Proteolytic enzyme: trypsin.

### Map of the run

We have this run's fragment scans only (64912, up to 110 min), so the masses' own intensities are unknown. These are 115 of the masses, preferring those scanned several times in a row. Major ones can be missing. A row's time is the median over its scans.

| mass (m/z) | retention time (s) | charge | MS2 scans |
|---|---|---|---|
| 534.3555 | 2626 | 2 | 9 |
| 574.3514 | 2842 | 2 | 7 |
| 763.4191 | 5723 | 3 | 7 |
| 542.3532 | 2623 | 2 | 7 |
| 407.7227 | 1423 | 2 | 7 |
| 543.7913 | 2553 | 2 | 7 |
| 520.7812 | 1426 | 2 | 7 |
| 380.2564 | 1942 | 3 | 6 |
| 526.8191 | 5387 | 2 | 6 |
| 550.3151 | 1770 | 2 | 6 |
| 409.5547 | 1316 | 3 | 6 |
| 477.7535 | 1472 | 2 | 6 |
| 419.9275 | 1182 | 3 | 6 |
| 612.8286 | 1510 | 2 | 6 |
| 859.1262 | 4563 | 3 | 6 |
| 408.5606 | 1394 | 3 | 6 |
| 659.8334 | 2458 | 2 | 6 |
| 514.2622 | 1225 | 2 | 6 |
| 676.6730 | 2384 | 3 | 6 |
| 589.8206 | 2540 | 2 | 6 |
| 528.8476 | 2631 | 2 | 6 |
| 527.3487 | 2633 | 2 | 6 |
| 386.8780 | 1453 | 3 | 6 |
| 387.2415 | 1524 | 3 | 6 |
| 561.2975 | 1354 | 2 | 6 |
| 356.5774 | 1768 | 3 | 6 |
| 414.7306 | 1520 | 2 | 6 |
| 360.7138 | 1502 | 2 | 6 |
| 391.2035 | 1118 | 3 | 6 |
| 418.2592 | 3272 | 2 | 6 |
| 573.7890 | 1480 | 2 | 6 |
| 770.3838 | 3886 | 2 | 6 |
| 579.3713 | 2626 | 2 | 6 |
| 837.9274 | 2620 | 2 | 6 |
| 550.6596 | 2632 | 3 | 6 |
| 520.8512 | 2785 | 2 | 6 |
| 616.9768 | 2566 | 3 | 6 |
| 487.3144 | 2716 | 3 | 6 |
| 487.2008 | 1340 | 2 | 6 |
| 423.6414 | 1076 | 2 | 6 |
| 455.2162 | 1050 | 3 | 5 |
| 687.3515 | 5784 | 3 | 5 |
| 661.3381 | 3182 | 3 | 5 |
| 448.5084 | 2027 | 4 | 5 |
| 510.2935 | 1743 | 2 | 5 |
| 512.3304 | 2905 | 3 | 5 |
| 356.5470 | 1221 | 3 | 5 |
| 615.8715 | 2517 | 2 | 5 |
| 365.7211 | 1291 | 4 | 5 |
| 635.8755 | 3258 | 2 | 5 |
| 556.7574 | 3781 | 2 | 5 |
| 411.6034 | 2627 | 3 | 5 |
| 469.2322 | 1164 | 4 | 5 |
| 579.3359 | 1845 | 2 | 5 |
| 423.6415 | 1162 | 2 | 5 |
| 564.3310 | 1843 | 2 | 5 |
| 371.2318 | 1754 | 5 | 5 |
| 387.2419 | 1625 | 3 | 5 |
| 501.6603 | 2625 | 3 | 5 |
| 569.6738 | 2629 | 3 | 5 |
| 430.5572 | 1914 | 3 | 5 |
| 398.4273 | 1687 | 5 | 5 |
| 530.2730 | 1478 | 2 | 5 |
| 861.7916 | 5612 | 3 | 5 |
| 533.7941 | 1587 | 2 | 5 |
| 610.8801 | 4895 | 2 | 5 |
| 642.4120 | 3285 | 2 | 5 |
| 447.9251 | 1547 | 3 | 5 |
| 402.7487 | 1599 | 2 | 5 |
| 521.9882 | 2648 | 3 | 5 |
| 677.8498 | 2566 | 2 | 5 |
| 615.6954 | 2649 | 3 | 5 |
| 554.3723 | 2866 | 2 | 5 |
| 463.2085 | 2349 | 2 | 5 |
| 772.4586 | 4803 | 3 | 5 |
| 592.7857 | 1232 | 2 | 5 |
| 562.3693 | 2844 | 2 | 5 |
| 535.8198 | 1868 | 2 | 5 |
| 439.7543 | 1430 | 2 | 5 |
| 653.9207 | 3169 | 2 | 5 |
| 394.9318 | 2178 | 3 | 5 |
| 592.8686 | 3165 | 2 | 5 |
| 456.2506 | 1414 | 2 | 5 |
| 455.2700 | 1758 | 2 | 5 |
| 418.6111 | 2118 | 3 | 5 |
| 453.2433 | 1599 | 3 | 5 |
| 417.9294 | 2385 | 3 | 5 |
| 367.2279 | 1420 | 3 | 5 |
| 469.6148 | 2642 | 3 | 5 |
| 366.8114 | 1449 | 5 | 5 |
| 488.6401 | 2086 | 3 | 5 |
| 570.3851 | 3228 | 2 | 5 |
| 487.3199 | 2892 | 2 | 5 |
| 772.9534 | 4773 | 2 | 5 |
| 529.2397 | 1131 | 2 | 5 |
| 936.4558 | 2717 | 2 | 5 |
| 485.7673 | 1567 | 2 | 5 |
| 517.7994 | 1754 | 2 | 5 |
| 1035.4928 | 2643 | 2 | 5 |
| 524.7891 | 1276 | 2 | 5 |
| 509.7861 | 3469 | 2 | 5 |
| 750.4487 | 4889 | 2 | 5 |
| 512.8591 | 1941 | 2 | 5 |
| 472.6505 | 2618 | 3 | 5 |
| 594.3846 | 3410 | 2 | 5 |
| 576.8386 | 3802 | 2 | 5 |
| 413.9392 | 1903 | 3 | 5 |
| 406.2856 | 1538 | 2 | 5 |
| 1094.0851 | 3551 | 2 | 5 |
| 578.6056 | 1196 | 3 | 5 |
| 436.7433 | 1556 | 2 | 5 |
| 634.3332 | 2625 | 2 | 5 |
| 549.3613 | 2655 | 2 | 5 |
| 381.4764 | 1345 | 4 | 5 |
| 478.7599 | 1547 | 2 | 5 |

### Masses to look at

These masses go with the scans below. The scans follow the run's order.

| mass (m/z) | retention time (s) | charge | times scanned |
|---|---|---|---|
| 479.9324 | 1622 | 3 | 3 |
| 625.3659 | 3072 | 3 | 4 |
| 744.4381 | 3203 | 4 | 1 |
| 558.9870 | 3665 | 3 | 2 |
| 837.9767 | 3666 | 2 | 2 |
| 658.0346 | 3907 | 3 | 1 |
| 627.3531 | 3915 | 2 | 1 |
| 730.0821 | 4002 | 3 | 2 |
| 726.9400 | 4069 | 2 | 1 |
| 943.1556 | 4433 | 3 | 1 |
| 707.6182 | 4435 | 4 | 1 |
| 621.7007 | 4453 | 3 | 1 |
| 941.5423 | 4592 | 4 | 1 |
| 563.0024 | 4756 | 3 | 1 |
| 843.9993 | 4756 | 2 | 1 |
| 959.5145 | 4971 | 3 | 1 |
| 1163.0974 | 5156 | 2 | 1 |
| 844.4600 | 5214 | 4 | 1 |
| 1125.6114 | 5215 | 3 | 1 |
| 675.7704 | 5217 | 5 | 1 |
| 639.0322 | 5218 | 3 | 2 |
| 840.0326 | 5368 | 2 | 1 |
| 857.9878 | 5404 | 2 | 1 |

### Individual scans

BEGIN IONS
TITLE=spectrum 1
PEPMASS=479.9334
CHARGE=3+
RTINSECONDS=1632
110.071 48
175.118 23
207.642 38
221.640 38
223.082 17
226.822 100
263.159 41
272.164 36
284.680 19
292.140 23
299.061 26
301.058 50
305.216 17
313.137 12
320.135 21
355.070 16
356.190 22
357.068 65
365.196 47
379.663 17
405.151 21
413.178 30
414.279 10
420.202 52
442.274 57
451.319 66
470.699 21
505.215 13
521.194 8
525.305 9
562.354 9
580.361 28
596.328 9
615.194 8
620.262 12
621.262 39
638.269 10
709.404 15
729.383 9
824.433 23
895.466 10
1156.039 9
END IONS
Leading candidate: [TMTpro]-HTAN[Deamidated]EEK[TMTpro]
P(correct): 0.99
Fragment annotation: 110.07 [Imm-H], 221.64 [b1++], 263.16 [b2-H2O++], 272.16 [b2++], 305.22 [whole tag], 356.19 [b4-H2O++], 365.20 [b4++], 414.28 [a1], 442.27 [b1], 451.32 [y1], 525.31 [b2-H2O], 562.35 [y2-H2O], 580.36 [y2], 709.40 [y3], 729.38 [b4], 824.43 [y4], 895.47 [y5]

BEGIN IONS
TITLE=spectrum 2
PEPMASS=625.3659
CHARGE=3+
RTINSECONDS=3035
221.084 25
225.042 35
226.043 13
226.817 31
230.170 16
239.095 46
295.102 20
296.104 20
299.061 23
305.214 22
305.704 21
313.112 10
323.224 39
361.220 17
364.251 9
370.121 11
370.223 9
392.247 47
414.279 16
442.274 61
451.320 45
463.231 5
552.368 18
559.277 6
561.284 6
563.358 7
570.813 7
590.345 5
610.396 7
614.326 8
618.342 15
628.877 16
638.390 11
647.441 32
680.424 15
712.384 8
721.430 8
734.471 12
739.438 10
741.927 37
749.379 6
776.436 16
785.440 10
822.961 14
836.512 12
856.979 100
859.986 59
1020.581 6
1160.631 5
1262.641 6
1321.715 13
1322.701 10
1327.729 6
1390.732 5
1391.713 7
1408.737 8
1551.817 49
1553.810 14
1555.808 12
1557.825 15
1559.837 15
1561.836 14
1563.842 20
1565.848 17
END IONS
Leading candidate: [TMTpro]-HPVTPW[Oxidation]GVQTK[TMTpro]
P(correct): 0.60
Fragment annotation: 305.21 [whole tag], 361.22 [b4-H2O++], 370.22 [b4++], 414.28 [a1], 442.27 [b1], 451.32 [y1], 552.37 [y2], 610.40 [a3], 638.39 [b3], 680.42 [y3], 712.38 [b10++], 721.43 [b4-H2O], 739.44 [b4], 836.51 [y5], 1020.58 [y6-H2O], 1322.70 [b9]

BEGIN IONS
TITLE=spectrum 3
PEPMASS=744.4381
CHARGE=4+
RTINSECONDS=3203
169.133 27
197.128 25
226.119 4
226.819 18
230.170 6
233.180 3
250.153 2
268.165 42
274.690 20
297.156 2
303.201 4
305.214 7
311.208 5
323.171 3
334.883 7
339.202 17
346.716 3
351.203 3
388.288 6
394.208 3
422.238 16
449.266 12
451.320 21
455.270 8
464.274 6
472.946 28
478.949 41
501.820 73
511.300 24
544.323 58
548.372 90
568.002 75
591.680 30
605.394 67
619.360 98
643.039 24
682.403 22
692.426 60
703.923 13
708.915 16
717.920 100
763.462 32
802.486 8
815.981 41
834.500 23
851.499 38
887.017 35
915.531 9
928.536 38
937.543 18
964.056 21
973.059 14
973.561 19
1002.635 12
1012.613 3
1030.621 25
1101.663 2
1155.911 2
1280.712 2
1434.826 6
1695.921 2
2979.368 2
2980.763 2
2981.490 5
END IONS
Leading candidate: [TMTpro]-GHAK[TMTpro]PYTAPVAATAPVAASGPK[TMTpro]
P(correct): 0.99
Fragment annotation: 169.13 [PV-CO internal], 197.13 [PV internal], 250.15 [b2++], 268.17 [APV internal], 274.69 [y2++], 303.20 [y3++], 305.21 [whole tag], 334.88 [b4+++], 339.20 [APVA internal], 346.72 [y4++], 451.32 [y1], 455.27 [b7+++], 478.95 [b8+++], 501.82 [b4++], 511.30 [b9+++], 544.32 [b10+++], 548.37 [y2], 568.00 [b11+++], 591.68 [b12+++], 605.39 [y3], 682.40 [b7++], 692.43 [y4], 708.92 [b8-H2O++], 717.92 [b8++], 763.46 [y5], 815.98 [b10++], 834.50 [y6], 851.50 [b11++], 887.02 [b12++], 928.54 [b13-H2O++], 937.54 [b13++], 964.06 [b14-H2O++], 973.06 [b14++], 973.56 [b14++ M+1], 1002.64 [b4], 1012.61 [y8-H2O], 1030.62 [y8], 1101.66 [y9], 1434.83 [b8]

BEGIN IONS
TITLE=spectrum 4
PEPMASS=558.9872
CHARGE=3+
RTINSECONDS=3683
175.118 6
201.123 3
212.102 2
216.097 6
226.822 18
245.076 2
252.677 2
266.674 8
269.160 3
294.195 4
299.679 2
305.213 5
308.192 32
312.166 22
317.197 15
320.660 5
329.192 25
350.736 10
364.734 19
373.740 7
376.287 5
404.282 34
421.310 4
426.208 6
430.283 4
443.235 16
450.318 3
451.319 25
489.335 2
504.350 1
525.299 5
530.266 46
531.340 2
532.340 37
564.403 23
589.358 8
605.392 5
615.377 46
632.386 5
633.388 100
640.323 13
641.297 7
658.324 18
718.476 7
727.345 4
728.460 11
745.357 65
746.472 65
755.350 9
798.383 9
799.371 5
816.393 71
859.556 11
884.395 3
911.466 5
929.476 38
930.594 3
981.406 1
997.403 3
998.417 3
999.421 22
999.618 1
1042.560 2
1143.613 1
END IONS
Leading candidate: [TMTpro]-VQTLLASQSNPGR
P(correct): 0.99
Fragment annotation: 175.12 [y1], 212.10 [NP internal], 216.10 [SQ internal], 305.21 [whole tag], 312.17 [y3-NH3], 320.66 [y6-H2O++], 329.19 [y3], 376.29 [a1], 404.28 [b1], 426.21 [y4-NH3], 443.24 [y4], 504.35 [a2], 530.27 [y5], 532.34 [b2], 605.39 [a3], 615.38 [b3-H2O], 633.39 [b3], 641.30 [y6-NH3], 658.32 [y6], 718.48 [a4], 727.35 [y7-H2O], 728.46 [b4-H2O], 745.36 [y7], 746.47 [b4], 798.38 [y8-H2O], 799.37 [y8-NH3], 816.39 [y8], 859.56 [b5], 911.47 [y9-H2O], 929.48 [y9], 930.59 [b6], 999.62 [b7-H2O], 1042.56 [y10], 1143.61 [y11]

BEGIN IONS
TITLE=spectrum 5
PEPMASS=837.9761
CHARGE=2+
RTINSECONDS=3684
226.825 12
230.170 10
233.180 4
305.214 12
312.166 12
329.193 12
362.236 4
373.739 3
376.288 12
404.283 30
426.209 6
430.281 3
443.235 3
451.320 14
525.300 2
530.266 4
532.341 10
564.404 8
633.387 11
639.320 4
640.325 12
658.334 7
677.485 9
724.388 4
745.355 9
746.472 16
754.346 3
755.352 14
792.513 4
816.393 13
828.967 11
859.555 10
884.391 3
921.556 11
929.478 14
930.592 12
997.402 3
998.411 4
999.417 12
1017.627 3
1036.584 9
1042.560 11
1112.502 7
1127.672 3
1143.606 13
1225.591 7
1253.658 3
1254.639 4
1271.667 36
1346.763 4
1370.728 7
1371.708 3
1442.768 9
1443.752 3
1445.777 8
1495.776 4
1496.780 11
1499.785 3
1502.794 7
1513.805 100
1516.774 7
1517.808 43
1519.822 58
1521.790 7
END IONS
The same neutral mass as scan 4, at another charge and at about the same time. Recurring here: that scan's y3, y4, y5, y7, y8, y9, y10 and y11.
Leading candidate: [TMTpro]-VQTLLASQSNPGR
P(correct): 0.99
Fragment annotation: 305.21 [whole tag], 312.17 [y3-NH3], 329.19 [y3], 376.29 [a1], 404.28 [b1], 426.21 [y4-NH3], 443.24 [y4], 530.27 [y5], 532.34 [b2], 633.39 [b3], 745.36 [y7], 746.47 [b4], 816.39 [y8], 828.97 [prec-H2O++], 859.56 [b5], 929.48 [y9], 930.59 [b6], 1017.63 [b7], 1042.56 [y10], 1127.67 [b8-H2O], 1143.61 [y11], 1253.66 [y12-H2O], 1254.64 [y12-NH3], 1271.67 [y12], 1346.76 [b10]
Likely also present: [TMTpro]-GYDDEDILK[TMTpro]/2 at m/z 838.45, with 451.32 [y1], 525.30 [b2], 564.40 [y2], 640.33 [b3], 677.49 [y3], 755.35 [b4], 792.51 [y4], 884.39 [b5], 921.56 [y5], 999.42 [b6], 1036.58 [y6], 1112.50 [b7], 1225.59 [b8]

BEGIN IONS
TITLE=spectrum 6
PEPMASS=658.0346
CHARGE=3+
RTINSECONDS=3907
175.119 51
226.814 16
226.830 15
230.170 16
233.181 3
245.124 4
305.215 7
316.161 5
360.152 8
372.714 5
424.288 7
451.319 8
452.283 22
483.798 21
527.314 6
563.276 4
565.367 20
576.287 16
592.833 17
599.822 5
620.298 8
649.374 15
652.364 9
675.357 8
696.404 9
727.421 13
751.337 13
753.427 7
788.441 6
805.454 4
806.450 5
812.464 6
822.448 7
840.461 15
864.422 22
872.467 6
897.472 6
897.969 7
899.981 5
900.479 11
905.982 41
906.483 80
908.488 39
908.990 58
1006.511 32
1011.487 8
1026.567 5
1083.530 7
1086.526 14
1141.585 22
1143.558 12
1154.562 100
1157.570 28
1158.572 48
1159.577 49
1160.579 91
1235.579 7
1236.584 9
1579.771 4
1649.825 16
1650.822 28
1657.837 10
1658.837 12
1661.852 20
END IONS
Leading candidate: [TMTpro]-K[TMTpro]NDSMLVGWASR
P(correct): 0.99
Fragment annotation: 175.12 [y1], 245.12 [y2-NH3], 305.22 [whole tag], 316.16 [y3-NH3], 483.80 [b3++], 527.31 [b4++], 576.29 [y5], 592.83 [b5++], 649.37 [b6++], 652.36 [prec-NH3+++], 675.36 [y6], 727.42 [b8++], 788.44 [y7], 1006.51 [y9], 1235.58 [y11], 1236.58 [y11 M+1]
Likely also present: [TMTpro]-FIMGSVSDR/2 at m/z 658.35, with 563.28 [y5], 565.37 [b2], 620.30 [y6], 696.40 [b3], 751.34 [y7], 753.43 [b4], 840.46 [b5], 864.42 [y8], 1026.57 [b7], 1141.59 [b8]

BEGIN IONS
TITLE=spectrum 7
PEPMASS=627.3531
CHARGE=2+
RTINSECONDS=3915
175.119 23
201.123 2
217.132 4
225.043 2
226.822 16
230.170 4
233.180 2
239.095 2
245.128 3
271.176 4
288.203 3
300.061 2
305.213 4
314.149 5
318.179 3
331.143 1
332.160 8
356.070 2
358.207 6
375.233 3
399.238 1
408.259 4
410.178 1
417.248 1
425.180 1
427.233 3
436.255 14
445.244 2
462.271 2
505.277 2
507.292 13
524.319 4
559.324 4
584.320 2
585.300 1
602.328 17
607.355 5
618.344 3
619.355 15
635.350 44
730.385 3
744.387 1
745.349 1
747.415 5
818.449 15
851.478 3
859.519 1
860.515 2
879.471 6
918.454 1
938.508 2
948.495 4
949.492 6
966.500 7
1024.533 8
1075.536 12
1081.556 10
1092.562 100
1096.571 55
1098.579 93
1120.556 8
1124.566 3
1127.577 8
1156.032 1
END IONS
Leading candidate: [TMTpro]-MAQPFSLR
P(correct): 0.99
Fragment annotation: 175.12 [y1], 271.18 [y2-NH3], 288.20 [y2], 305.21 [whole tag], 314.15 [PFS-H2O internal], 332.16 [PFS internal], 358.21 [y3-NH3], 375.23 [y3], 408.26 [a1], 436.26 [b1], 445.24 [PFSL internal], 505.28 [y4-NH3], 507.29 [b2], 602.33 [y5-NH3], 607.36 [a3], 618.34 [prec-H2O++], 619.36 [y5], 635.35 [b3], 730.39 [y6-NH3], 747.42 [y6], 818.45 [y7], 851.48 [a5], 879.47 [b5], 938.51 [a6], 948.50 [b6-H2O], 966.50 [b6]

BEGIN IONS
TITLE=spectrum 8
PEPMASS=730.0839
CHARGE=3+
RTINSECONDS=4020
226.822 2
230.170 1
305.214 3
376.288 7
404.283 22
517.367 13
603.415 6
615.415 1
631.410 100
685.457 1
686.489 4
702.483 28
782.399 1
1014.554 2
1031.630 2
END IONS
Leading candidate: [TMTpro]-TFNDVYIPNVNRK[TMTpro]
P(correct): 0.60
Fragment annotation: 305.21 [whole tag], 782.40 [b4], 1031.63 [y6]

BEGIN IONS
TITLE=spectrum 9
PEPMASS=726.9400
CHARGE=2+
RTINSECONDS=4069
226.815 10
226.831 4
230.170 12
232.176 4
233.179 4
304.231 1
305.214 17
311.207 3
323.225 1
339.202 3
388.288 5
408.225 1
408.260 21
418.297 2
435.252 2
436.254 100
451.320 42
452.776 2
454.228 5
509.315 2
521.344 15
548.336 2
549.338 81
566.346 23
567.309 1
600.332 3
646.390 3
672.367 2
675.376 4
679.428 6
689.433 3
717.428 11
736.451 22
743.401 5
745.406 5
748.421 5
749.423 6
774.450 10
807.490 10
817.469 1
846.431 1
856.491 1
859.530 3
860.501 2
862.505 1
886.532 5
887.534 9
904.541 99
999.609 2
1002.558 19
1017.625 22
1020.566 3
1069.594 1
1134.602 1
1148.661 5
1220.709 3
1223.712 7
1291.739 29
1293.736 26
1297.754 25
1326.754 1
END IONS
Leading candidate: [TMTpro]-MLPAGIDK[TMTpro]
P(correct): 0.99
Fragment annotation: 305.21 [whole tag], 339.20 [LPAG internal], 408.26 [a1], 436.25 [b1], 451.32 [y1], 452.78 [y6++], 454.23 [PAGID internal], 509.32 [y7++], 521.34 [a2], 548.34 [y2-H2O], 549.34 [b2], 566.35 [y2], 646.39 [b3], 679.43 [y3], 689.43 [a4], 717.43 [b4], 736.45 [y4], 774.45 [b5], 807.49 [y5], 886.53 [y6-H2O], 887.53 [b6], 904.54 [y6], 999.61 [y7-H2O], 1002.56 [b7], 1017.63 [y7]

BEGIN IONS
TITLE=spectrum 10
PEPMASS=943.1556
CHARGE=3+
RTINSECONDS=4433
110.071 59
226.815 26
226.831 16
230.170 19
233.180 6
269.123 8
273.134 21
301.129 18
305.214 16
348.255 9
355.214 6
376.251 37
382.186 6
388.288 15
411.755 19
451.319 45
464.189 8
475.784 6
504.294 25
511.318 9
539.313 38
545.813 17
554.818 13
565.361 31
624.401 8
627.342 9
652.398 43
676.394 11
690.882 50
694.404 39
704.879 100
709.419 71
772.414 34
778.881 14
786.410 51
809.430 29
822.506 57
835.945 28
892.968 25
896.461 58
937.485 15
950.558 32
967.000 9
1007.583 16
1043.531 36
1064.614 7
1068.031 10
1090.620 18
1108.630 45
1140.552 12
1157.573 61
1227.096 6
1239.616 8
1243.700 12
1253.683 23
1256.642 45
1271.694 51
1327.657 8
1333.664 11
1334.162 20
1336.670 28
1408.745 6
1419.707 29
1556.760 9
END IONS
Leading candidate: [TMTpro]-AYLGLQGTYHYVNFSDENK[TMTpro]
P(correct): 0.95
Fragment annotation: 110.07 [Imm-H], 273.13 [YH-CO internal], 301.13 [YH internal], 305.21 [whole tag], 348.26 [a1], 376.25 [b1], 451.32 [y1], 464.19 [YHY internal], 511.32 [a2], 539.31 [b2], 565.36 [y2], 624.40 [a3], 652.40 [b3], 676.39 [y3-H2O], 694.40 [y3], 704.88 [b10++], 709.42 [b4], 778.88 [y10++], 786.41 [b11++], 809.43 [y4], 822.51 [b5], 835.95 [b12++], 892.97 [b13++], 896.46 [y5], 937.49 [prec-NH3+++], 950.56 [b6], 1007.58 [b7], 1043.53 [y6], 1090.62 [b8-H2O], 1108.63 [b8], 1140.55 [y7-NH3], 1157.57 [y7], 1239.62 [y8-NH3], 1243.70 [a9], 1253.68 [b9-H2O], 1256.64 [y8], 1271.69 [b9], 1408.75 [b10], 1419.71 [y9], 1556.76 [y10]

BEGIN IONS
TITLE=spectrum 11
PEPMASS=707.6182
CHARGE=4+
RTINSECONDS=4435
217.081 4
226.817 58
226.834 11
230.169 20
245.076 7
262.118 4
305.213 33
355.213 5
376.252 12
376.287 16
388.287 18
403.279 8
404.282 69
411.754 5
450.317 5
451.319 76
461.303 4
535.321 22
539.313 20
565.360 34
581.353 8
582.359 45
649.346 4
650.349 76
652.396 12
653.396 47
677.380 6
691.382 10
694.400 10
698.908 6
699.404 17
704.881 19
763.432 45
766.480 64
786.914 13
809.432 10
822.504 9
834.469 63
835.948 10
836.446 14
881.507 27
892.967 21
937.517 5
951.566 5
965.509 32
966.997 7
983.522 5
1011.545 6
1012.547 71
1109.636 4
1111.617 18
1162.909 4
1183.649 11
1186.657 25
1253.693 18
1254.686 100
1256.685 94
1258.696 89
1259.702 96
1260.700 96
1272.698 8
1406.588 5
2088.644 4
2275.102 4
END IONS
Same neutral mass as scan 10, in a different charge state and at about the same time. The peaks in common include scan 10's b5, b10++, b12++, b13++, y1, y2, y3 and y4.
Leading candidate: [TMTpro]-AYLGLQGTYHYVNFSDENK[TMTpro]
P(correct): 0.95
Fragment annotation: 305.21 [whole tag], 376.25 [b1], 451.32 [y1], 539.31 [b2], 565.36 [y2], 652.40 [b3], 677.38 [y3-NH3], 694.40 [y3], 704.88 [b10++], 809.43 [y4], 822.50 [b5], 835.95 [b12++], 836.45 [b12++ M+1], 892.97 [b13++], 1253.69 [b9-H2O]
Likely also present: [TMTpro]-VMDLAMK[TMTpro]/2 at m/z 708.42, with 535.32 [b2], 582.36 [y2], 650.35 [b3], 653.40 [y3], 763.43 [b4], 766.48 [y4], 834.47 [b5], 881.51 [y5], 965.51 [b6], 1012.55 [y6]

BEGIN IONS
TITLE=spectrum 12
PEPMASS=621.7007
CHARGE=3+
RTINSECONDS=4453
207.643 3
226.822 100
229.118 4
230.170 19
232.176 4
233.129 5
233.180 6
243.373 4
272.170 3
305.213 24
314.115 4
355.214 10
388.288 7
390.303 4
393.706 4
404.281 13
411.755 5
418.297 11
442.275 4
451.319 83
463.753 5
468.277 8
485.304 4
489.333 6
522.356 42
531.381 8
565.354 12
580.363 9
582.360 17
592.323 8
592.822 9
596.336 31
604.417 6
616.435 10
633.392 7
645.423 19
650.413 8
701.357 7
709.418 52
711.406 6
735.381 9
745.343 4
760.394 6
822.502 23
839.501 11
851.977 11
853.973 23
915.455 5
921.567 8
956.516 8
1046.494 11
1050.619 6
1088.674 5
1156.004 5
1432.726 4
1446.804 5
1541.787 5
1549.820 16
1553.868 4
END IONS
Leading candidate: [TMTpro]-YQLIVEYQAK[TMTpro]
P(correct): 0.99
Fragment annotation: 305.21 [whole tag], 451.32 [y1], 468.28 [b1], 522.36 [y2], 596.34 [b2], 633.39 [y3-NH3], 650.41 [y3], 709.42 [b3], 822.50 [b4], 921.57 [b5], 1050.62 [b6]

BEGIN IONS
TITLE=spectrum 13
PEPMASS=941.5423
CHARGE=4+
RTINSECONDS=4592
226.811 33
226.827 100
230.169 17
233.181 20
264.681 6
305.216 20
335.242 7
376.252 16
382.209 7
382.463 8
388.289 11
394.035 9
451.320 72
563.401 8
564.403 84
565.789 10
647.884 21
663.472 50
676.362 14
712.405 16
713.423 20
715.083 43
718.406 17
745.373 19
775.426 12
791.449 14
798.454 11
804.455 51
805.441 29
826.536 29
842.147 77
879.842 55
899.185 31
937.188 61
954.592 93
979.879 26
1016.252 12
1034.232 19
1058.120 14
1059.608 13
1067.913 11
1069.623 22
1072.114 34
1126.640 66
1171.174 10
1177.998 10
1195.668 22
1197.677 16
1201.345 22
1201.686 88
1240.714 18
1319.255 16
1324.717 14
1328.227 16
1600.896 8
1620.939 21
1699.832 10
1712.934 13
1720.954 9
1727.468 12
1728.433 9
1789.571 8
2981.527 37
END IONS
Leading candidate: [TMTpro]-ANVESGK[TMTpro]EWTK[TMTpro]PGNLIGN[Deamidated]GAYVLK[TMTpro]
P(correct): 0.99
Fragment annotation: 305.22 [whole tag], 376.25 [b1], 382.21 [PGNL internal], 451.32 [y1], 564.40 [y2], 647.88 [b7++], 663.47 [y3], 712.41 [b8++], 715.08 [b11+++], 718.41 [b4], 804.46 [b14+++], 805.44 [b5], 826.54 [y4], 842.15 [b15+++], 879.84 [b16+++], 937.19 [b18+++], 954.59 [y6], 979.88 [b20+++], 1034.23 [b21+++], 1069.62 [y7], 1072.11 [b11++], 1126.64 [y8], 1319.26 [b16++], 1620.94 [y13]

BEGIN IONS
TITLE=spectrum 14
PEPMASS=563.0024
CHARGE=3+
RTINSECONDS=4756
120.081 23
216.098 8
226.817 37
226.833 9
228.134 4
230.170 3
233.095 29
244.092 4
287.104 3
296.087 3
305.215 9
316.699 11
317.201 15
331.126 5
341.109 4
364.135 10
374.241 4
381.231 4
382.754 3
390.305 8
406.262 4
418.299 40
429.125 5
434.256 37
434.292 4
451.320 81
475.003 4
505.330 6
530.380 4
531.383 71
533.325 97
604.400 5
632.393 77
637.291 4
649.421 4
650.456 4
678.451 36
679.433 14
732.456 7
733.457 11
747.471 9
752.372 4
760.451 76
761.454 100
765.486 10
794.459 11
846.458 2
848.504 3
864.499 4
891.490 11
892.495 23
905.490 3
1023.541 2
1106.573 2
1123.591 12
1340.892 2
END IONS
Leading candidate: [TMTpro]-LLFSQDDIK[TMTpro]
P(correct): 0.99
Fragment annotation: 120.08 [Imm-F], 305.22 [whole tag], 331.13 [SQD internal], 390.31 [a1], 418.30 [b1], 434.29 [y1-NH3], 451.32 [y1], 531.38 [b2], 650.46 [a3], 678.45 [b3], 679.43 [y3], 747.47 [b4-H2O], 765.49 [b4], 794.46 [y4], 905.49 [y5-NH3], 1106.57 [b7-NH3], 1123.59 [b7]

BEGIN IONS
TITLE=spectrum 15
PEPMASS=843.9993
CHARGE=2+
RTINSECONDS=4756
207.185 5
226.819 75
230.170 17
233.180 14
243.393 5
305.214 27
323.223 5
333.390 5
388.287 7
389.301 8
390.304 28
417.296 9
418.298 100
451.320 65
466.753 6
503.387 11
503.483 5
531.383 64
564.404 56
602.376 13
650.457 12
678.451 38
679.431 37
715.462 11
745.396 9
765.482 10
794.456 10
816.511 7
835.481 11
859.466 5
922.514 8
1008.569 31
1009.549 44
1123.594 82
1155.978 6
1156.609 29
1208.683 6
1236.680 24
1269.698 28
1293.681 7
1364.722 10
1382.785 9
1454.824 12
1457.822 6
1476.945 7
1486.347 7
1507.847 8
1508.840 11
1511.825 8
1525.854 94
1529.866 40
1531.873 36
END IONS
The same neutral mass as scan 14, in a different charge state and at about the same time. The peaks in common include scan 14's b1, b2, b3, b4, b7, y1, y3 and y4.
Leading candidate: [TMTpro]-LLFSQDDIK[TMTpro]
P(correct): 0.99
Fragment annotation: 305.21 [whole tag], 390.30 [a1], 418.30 [b1], 451.32 [y1], 503.39 [a2], 531.38 [b2], 564.40 [y2], 650.46 [a3], 678.45 [b3], 679.43 [y3], 765.48 [b4], 794.46 [y4], 835.48 [prec-NH3++], 922.51 [y5], 1008.57 [b6], 1009.55 [y6], 1123.59 [b7], 1156.61 [y7], 1208.68 [a8], 1236.68 [b8], 1269.70 [y8]

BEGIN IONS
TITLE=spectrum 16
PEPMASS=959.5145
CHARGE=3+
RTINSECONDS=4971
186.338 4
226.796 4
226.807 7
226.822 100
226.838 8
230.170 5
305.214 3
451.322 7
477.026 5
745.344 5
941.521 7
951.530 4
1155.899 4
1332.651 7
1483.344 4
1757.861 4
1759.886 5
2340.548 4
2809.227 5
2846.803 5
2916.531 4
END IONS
Leading candidate: not identified

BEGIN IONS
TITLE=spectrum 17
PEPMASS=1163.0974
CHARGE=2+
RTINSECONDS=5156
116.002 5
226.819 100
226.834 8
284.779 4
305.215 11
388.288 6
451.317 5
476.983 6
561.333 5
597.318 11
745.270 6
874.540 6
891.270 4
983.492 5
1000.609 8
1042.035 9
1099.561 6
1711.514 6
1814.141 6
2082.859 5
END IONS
Leading candidate: no peptide assigned

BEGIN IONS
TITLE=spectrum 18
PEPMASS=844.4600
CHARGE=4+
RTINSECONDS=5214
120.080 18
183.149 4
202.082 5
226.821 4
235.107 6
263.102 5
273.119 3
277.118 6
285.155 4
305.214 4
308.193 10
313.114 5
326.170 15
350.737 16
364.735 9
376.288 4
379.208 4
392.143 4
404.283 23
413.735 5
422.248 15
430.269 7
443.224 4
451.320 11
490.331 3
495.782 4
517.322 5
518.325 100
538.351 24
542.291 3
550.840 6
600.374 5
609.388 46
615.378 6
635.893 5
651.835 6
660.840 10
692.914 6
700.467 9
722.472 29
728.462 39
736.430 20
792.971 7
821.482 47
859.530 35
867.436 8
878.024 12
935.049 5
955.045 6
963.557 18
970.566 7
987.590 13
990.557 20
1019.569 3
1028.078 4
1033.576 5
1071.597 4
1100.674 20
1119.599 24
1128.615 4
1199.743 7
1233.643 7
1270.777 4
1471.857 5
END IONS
Leading candidate: [TMTpro]-VNPIDFENSEGNLGLSNAVLQHLASK[TMTpro]
P(correct): 0.99
Fragment annotation: 120.08 [Imm-F], 202.08 [NS internal], 235.11 [DF-CO internal], 263.10 [DF internal], 273.12 [SNA internal], 277.12 [FE internal], 285.16 [GNL internal], 305.21 [whole tag], 326.17 [PID internal], 376.29 [a1], 379.21 [LQH internal], 392.14 [DFE internal], 404.28 [b1], 430.27 [y5++], 451.32 [y1], 490.33 [a2], 518.33 [b2], 538.35 [y2], 550.84 [y7++], 600.37 [y8++], 609.39 [y3], 615.38 [b3], 635.89 [y9++], 692.91 [y10++], 700.47 [a4], 722.47 [y4], 728.46 [b4], 736.43 [y11++], 792.97 [y12++], 821.48 [y13++], 859.53 [y5], 878.02 [y14++], 935.05 [y15++], 955.05 [y16-NH3++], 963.56 [y16++], 970.57 [y6-NH3], 987.59 [y6], 990.56 [b6], 1019.57 [y17-NH3++], 1028.08 [y17++], 1071.60 [y18++], 1100.67 [y7], 1119.60 [b7], 1128.62 [y19++], 1199.74 [y8], 1233.64 [b8], 1270.78 [y9], 1471.86 [y11]

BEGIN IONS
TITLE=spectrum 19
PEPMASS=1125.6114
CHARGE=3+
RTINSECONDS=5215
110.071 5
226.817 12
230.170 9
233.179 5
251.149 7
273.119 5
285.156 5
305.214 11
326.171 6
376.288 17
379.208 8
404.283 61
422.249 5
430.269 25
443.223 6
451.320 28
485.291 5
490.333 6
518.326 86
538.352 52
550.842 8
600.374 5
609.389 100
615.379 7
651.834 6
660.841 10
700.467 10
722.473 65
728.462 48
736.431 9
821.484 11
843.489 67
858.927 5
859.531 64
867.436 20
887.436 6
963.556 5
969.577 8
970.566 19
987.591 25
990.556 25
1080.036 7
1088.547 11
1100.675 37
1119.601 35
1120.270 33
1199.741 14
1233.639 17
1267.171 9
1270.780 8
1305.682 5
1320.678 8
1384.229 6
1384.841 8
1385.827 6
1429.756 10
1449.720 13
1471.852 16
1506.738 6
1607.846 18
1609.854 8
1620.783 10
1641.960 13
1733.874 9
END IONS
The same neutral mass as scan 18, at another charge and at about the same time. Recurring here: scan 18's y7++, y8, y8++, y9, y11, y11++, y13++ and y16++.
Leading candidate: [TMTpro]-VNPIDFENSEGNLGLSNAVLQHLASK[TMTpro]
P(correct): 0.99
Fragment annotation: 110.07 [Imm-H], 251.15 [HL internal], 273.12 [SNA internal], 285.16 [GNL internal], 305.21 [whole tag], 326.17 [PID internal], 376.29 [a1], 379.21 [LQH internal], 404.28 [b1], 430.27 [y5++], 451.32 [y1], 485.29 [y6-H2O++], 490.33 [a2], 518.33 [b2], 538.35 [y2], 550.84 [y7++], 600.37 [y8++], 609.39 [y3], 615.38 [b3], 700.47 [a4], 722.47 [y4], 728.46 [b4], 736.43 [y11++], 821.48 [y13++], 843.49 [b5], 859.53 [y5], 963.56 [y16++], 969.58 [y6-H2O], 970.57 [y6-NH3], 987.59 [y6], 990.56 [b6], 1100.68 [y7], 1119.60 [b7], 1199.74 [y8], 1233.64 [b8], 1270.78 [y9], 1320.68 [b9], 1449.72 [b10], 1471.85 [y11], 1506.74 [b11], 1620.78 [b12], 1641.96 [y13], 1733.87 [b13]

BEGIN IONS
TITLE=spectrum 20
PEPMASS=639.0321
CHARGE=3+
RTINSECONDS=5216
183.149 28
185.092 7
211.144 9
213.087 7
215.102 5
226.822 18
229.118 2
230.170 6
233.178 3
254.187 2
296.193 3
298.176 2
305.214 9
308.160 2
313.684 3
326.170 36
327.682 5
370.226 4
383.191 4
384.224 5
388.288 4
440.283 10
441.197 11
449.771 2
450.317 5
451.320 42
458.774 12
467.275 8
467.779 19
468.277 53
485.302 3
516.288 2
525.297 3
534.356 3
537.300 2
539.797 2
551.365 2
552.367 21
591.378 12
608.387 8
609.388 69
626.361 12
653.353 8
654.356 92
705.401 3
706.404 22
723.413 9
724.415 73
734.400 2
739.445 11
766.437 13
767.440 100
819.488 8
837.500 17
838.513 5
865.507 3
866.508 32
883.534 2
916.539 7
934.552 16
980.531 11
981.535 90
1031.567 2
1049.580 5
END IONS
Leading candidate: [TMTpro]-YWLVDPLDGTK[TMTpro]
P(correct): 0.99
Fragment annotation: 183.15 [PL-CO internal], 185.09 [DP-CO internal], 211.14 [PL internal], 213.09 [DP internal], 215.10 [VD internal], 229.12 [LD internal], 296.19 [y3-H2O++], 305.21 [whole tag], 326.17 [DPL internal], 383.19 [PLDG internal], 440.28 [a1], 441.20 [DPLD internal], 451.32 [y1], 458.77 [y6-H2O++], 467.78 [y6++], 468.28 [b1], 516.29 [y7-H2O++], 525.30 [y7++], 534.36 [y2-H2O], 552.37 [y2], 591.38 [y3-H2O], 609.39 [y3], 626.36 [a2], 654.36 [b2], 706.40 [y4-H2O], 724.42 [y4], 739.45 [a3], 767.44 [b3], 819.49 [y5-H2O], 837.50 [y5], 838.51 [a4], 866.51 [b4], 916.54 [y6-H2O], 934.55 [y6], 981.54 [b5], 1031.57 [y7-H2O], 1049.58 [y7]

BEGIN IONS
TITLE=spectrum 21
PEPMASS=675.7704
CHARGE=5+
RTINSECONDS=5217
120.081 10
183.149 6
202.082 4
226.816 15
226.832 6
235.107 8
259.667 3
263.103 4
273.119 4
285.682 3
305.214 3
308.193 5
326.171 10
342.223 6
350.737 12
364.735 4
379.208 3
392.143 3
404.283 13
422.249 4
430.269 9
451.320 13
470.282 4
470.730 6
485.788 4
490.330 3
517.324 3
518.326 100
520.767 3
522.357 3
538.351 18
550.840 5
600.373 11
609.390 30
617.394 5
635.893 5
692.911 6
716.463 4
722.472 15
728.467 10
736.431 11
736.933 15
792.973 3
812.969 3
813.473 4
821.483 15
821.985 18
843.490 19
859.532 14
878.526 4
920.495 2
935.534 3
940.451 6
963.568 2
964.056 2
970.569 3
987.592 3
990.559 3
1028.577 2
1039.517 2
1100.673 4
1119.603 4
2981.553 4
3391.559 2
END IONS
The same neutral mass as scan 19, at another charge and at about the same time. The peaks in common include scan 19's y5, y5++, y6, y7, y7++, y8++, y11++ and y13++.
Leading candidate: [TMTpro]-VNPIDFENSEGNLGLSNAVLQHLASK[TMTpro]
P(correct): 0.99
Fragment annotation: 120.08 [Imm-F], 202.08 [NS internal], 235.11 [DF-CO internal], 263.10 [DF internal], 273.12 [SNA internal], 305.21 [whole tag], 326.17 [PID internal], 379.21 [LQH internal], 392.14 [DFE internal], 404.28 [b1], 430.27 [y5++], 451.32 [y1], 485.79 [y6-NH3++], 490.33 [a2], 518.33 [b2], 538.35 [y2], 550.84 [y7++], 600.37 [y8++], 609.39 [y3], 635.89 [y9++], 692.91 [y10++], 722.47 [y4], 728.47 [b4], 736.43 [y11++], 736.93 [y11++ M+1], 792.97 [y12++], 812.97 [y13-NH3++], 813.47 [y13-NH3++ M+1], 821.48 [y13++], 821.99 [y13++ M+1], 843.49 [b5], 859.53 [y5], 970.57 [y6-NH3], 987.59 [y6], 990.56 [b6], 1100.67 [y7], 1119.60 [b7]

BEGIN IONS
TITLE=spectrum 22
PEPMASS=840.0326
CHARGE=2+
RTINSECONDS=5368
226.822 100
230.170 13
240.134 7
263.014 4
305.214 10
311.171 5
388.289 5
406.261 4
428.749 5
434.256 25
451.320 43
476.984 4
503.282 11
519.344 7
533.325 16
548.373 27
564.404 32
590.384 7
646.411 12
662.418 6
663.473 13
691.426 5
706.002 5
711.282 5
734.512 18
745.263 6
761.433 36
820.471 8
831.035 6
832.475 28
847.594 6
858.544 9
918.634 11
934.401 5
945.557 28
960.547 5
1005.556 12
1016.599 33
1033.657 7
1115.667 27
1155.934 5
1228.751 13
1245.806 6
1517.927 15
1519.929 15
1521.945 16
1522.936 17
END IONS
Leading candidate: [TMTpro]-EVLDALAVLK[TMTpro]
P(correct): 0.99
Fragment annotation: 305.21 [whole tag], 406.26 [a1], 434.26 [b1], 451.32 [y1], 533.33 [b2], 564.40 [y2], 646.41 [b3], 663.47 [y3], 734.51 [y4], 761.43 [b4], 831.04 [prec-H2O++], 832.48 [b5], 847.59 [y5], 918.63 [y6], 945.56 [b6], 1016.60 [b7], 1033.66 [y7], 1115.67 [b8], 1228.75 [b9], 1245.81 [y9]

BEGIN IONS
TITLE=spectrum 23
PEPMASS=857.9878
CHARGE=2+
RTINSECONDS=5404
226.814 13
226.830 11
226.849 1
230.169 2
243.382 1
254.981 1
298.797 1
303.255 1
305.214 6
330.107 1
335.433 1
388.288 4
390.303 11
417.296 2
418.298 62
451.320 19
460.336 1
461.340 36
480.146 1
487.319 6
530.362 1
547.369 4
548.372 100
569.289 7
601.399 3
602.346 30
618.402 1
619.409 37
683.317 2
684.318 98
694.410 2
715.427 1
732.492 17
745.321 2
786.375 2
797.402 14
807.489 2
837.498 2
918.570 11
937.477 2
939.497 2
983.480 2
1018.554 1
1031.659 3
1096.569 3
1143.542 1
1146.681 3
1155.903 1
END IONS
Leading candidate: [TMTpro]-LC[Trioxidation]DLWLAPK[TMTpro]
P(correct): 0.90
Fragment annotation: 305.21 [whole tag], 390.30 [a1], 418.30 [b1], 451.32 [y1], 530.36 [y2-H2O], 548.37 [y2], 569.29 [b2], 601.40 [y3-H2O], 619.41 [y3], 684.32 [b3], 732.49 [y4], 797.40 [b4], 918.57 [y5], 983.48 [b5], 1031.66 [y6], 1096.57 [b6], 1146.68 [y7]

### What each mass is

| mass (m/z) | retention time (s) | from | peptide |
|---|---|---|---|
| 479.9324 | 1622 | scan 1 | [TMTpro]-HTAN[Deamidated]EEK[TMTpro] |
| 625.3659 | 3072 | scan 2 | [TMTpro]-HPVTPW[Oxidation]GVQTK[TMTpro] (uncertain) |
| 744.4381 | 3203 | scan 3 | [TMTpro]-GHAK[TMTpro]PYTAPVAATAPVAASGPK[TMTpro] |
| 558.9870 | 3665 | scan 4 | [TMTpro]-VQTLLASQSNPGR |
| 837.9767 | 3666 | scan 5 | [TMTpro]-VQTLLASQSNPGR |
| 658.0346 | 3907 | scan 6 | [TMTpro]-K[TMTpro]NDSMLVGWASR |
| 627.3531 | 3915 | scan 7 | [TMTpro]-MAQPFSLR |
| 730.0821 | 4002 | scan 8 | [TMTpro]-TFNDVYIPNVNRK[TMTpro] (uncertain) |
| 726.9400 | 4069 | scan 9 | [TMTpro]-MLPAGIDK[TMTpro] |
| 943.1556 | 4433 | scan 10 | [TMTpro]-AYLGLQGTYHYVNFSDENK[TMTpro] |
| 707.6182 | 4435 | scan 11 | [TMTpro]-AYLGLQGTYHYVNFSDENK[TMTpro] |
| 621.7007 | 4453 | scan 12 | [TMTpro]-YQLIVEYQAK[TMTpro] |
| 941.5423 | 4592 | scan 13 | [TMTpro]-ANVESGK[TMTpro]EWTK[TMTpro]PGNLIGN[Deamidated]GAYVLK[TMTpro] |
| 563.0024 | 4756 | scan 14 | [TMTpro]-LLFSQDDIK[TMTpro] |
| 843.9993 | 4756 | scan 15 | [TMTpro]-LLFSQDDIK[TMTpro] |
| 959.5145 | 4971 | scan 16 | unknown |
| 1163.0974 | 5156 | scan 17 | unknown |
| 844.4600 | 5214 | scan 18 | [TMTpro]-VNPIDFENSEGNLGLSNAVLQHLASK[TMTpro] |
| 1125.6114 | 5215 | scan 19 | [TMTpro]-VNPIDFENSEGNLGLSNAVLQHLASK[TMTpro] |
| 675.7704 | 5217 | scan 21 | [TMTpro]-VNPIDFENSEGNLGLSNAVLQHLASK[TMTpro] |
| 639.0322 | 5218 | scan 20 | [TMTpro]-YWLVDPLDGTK[TMTpro] |
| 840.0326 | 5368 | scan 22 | [TMTpro]-EVLDALAVLK[TMTpro] |
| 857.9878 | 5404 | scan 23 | [TMTpro]-LC[Trioxidation]DLWLAPK[TMTpro] |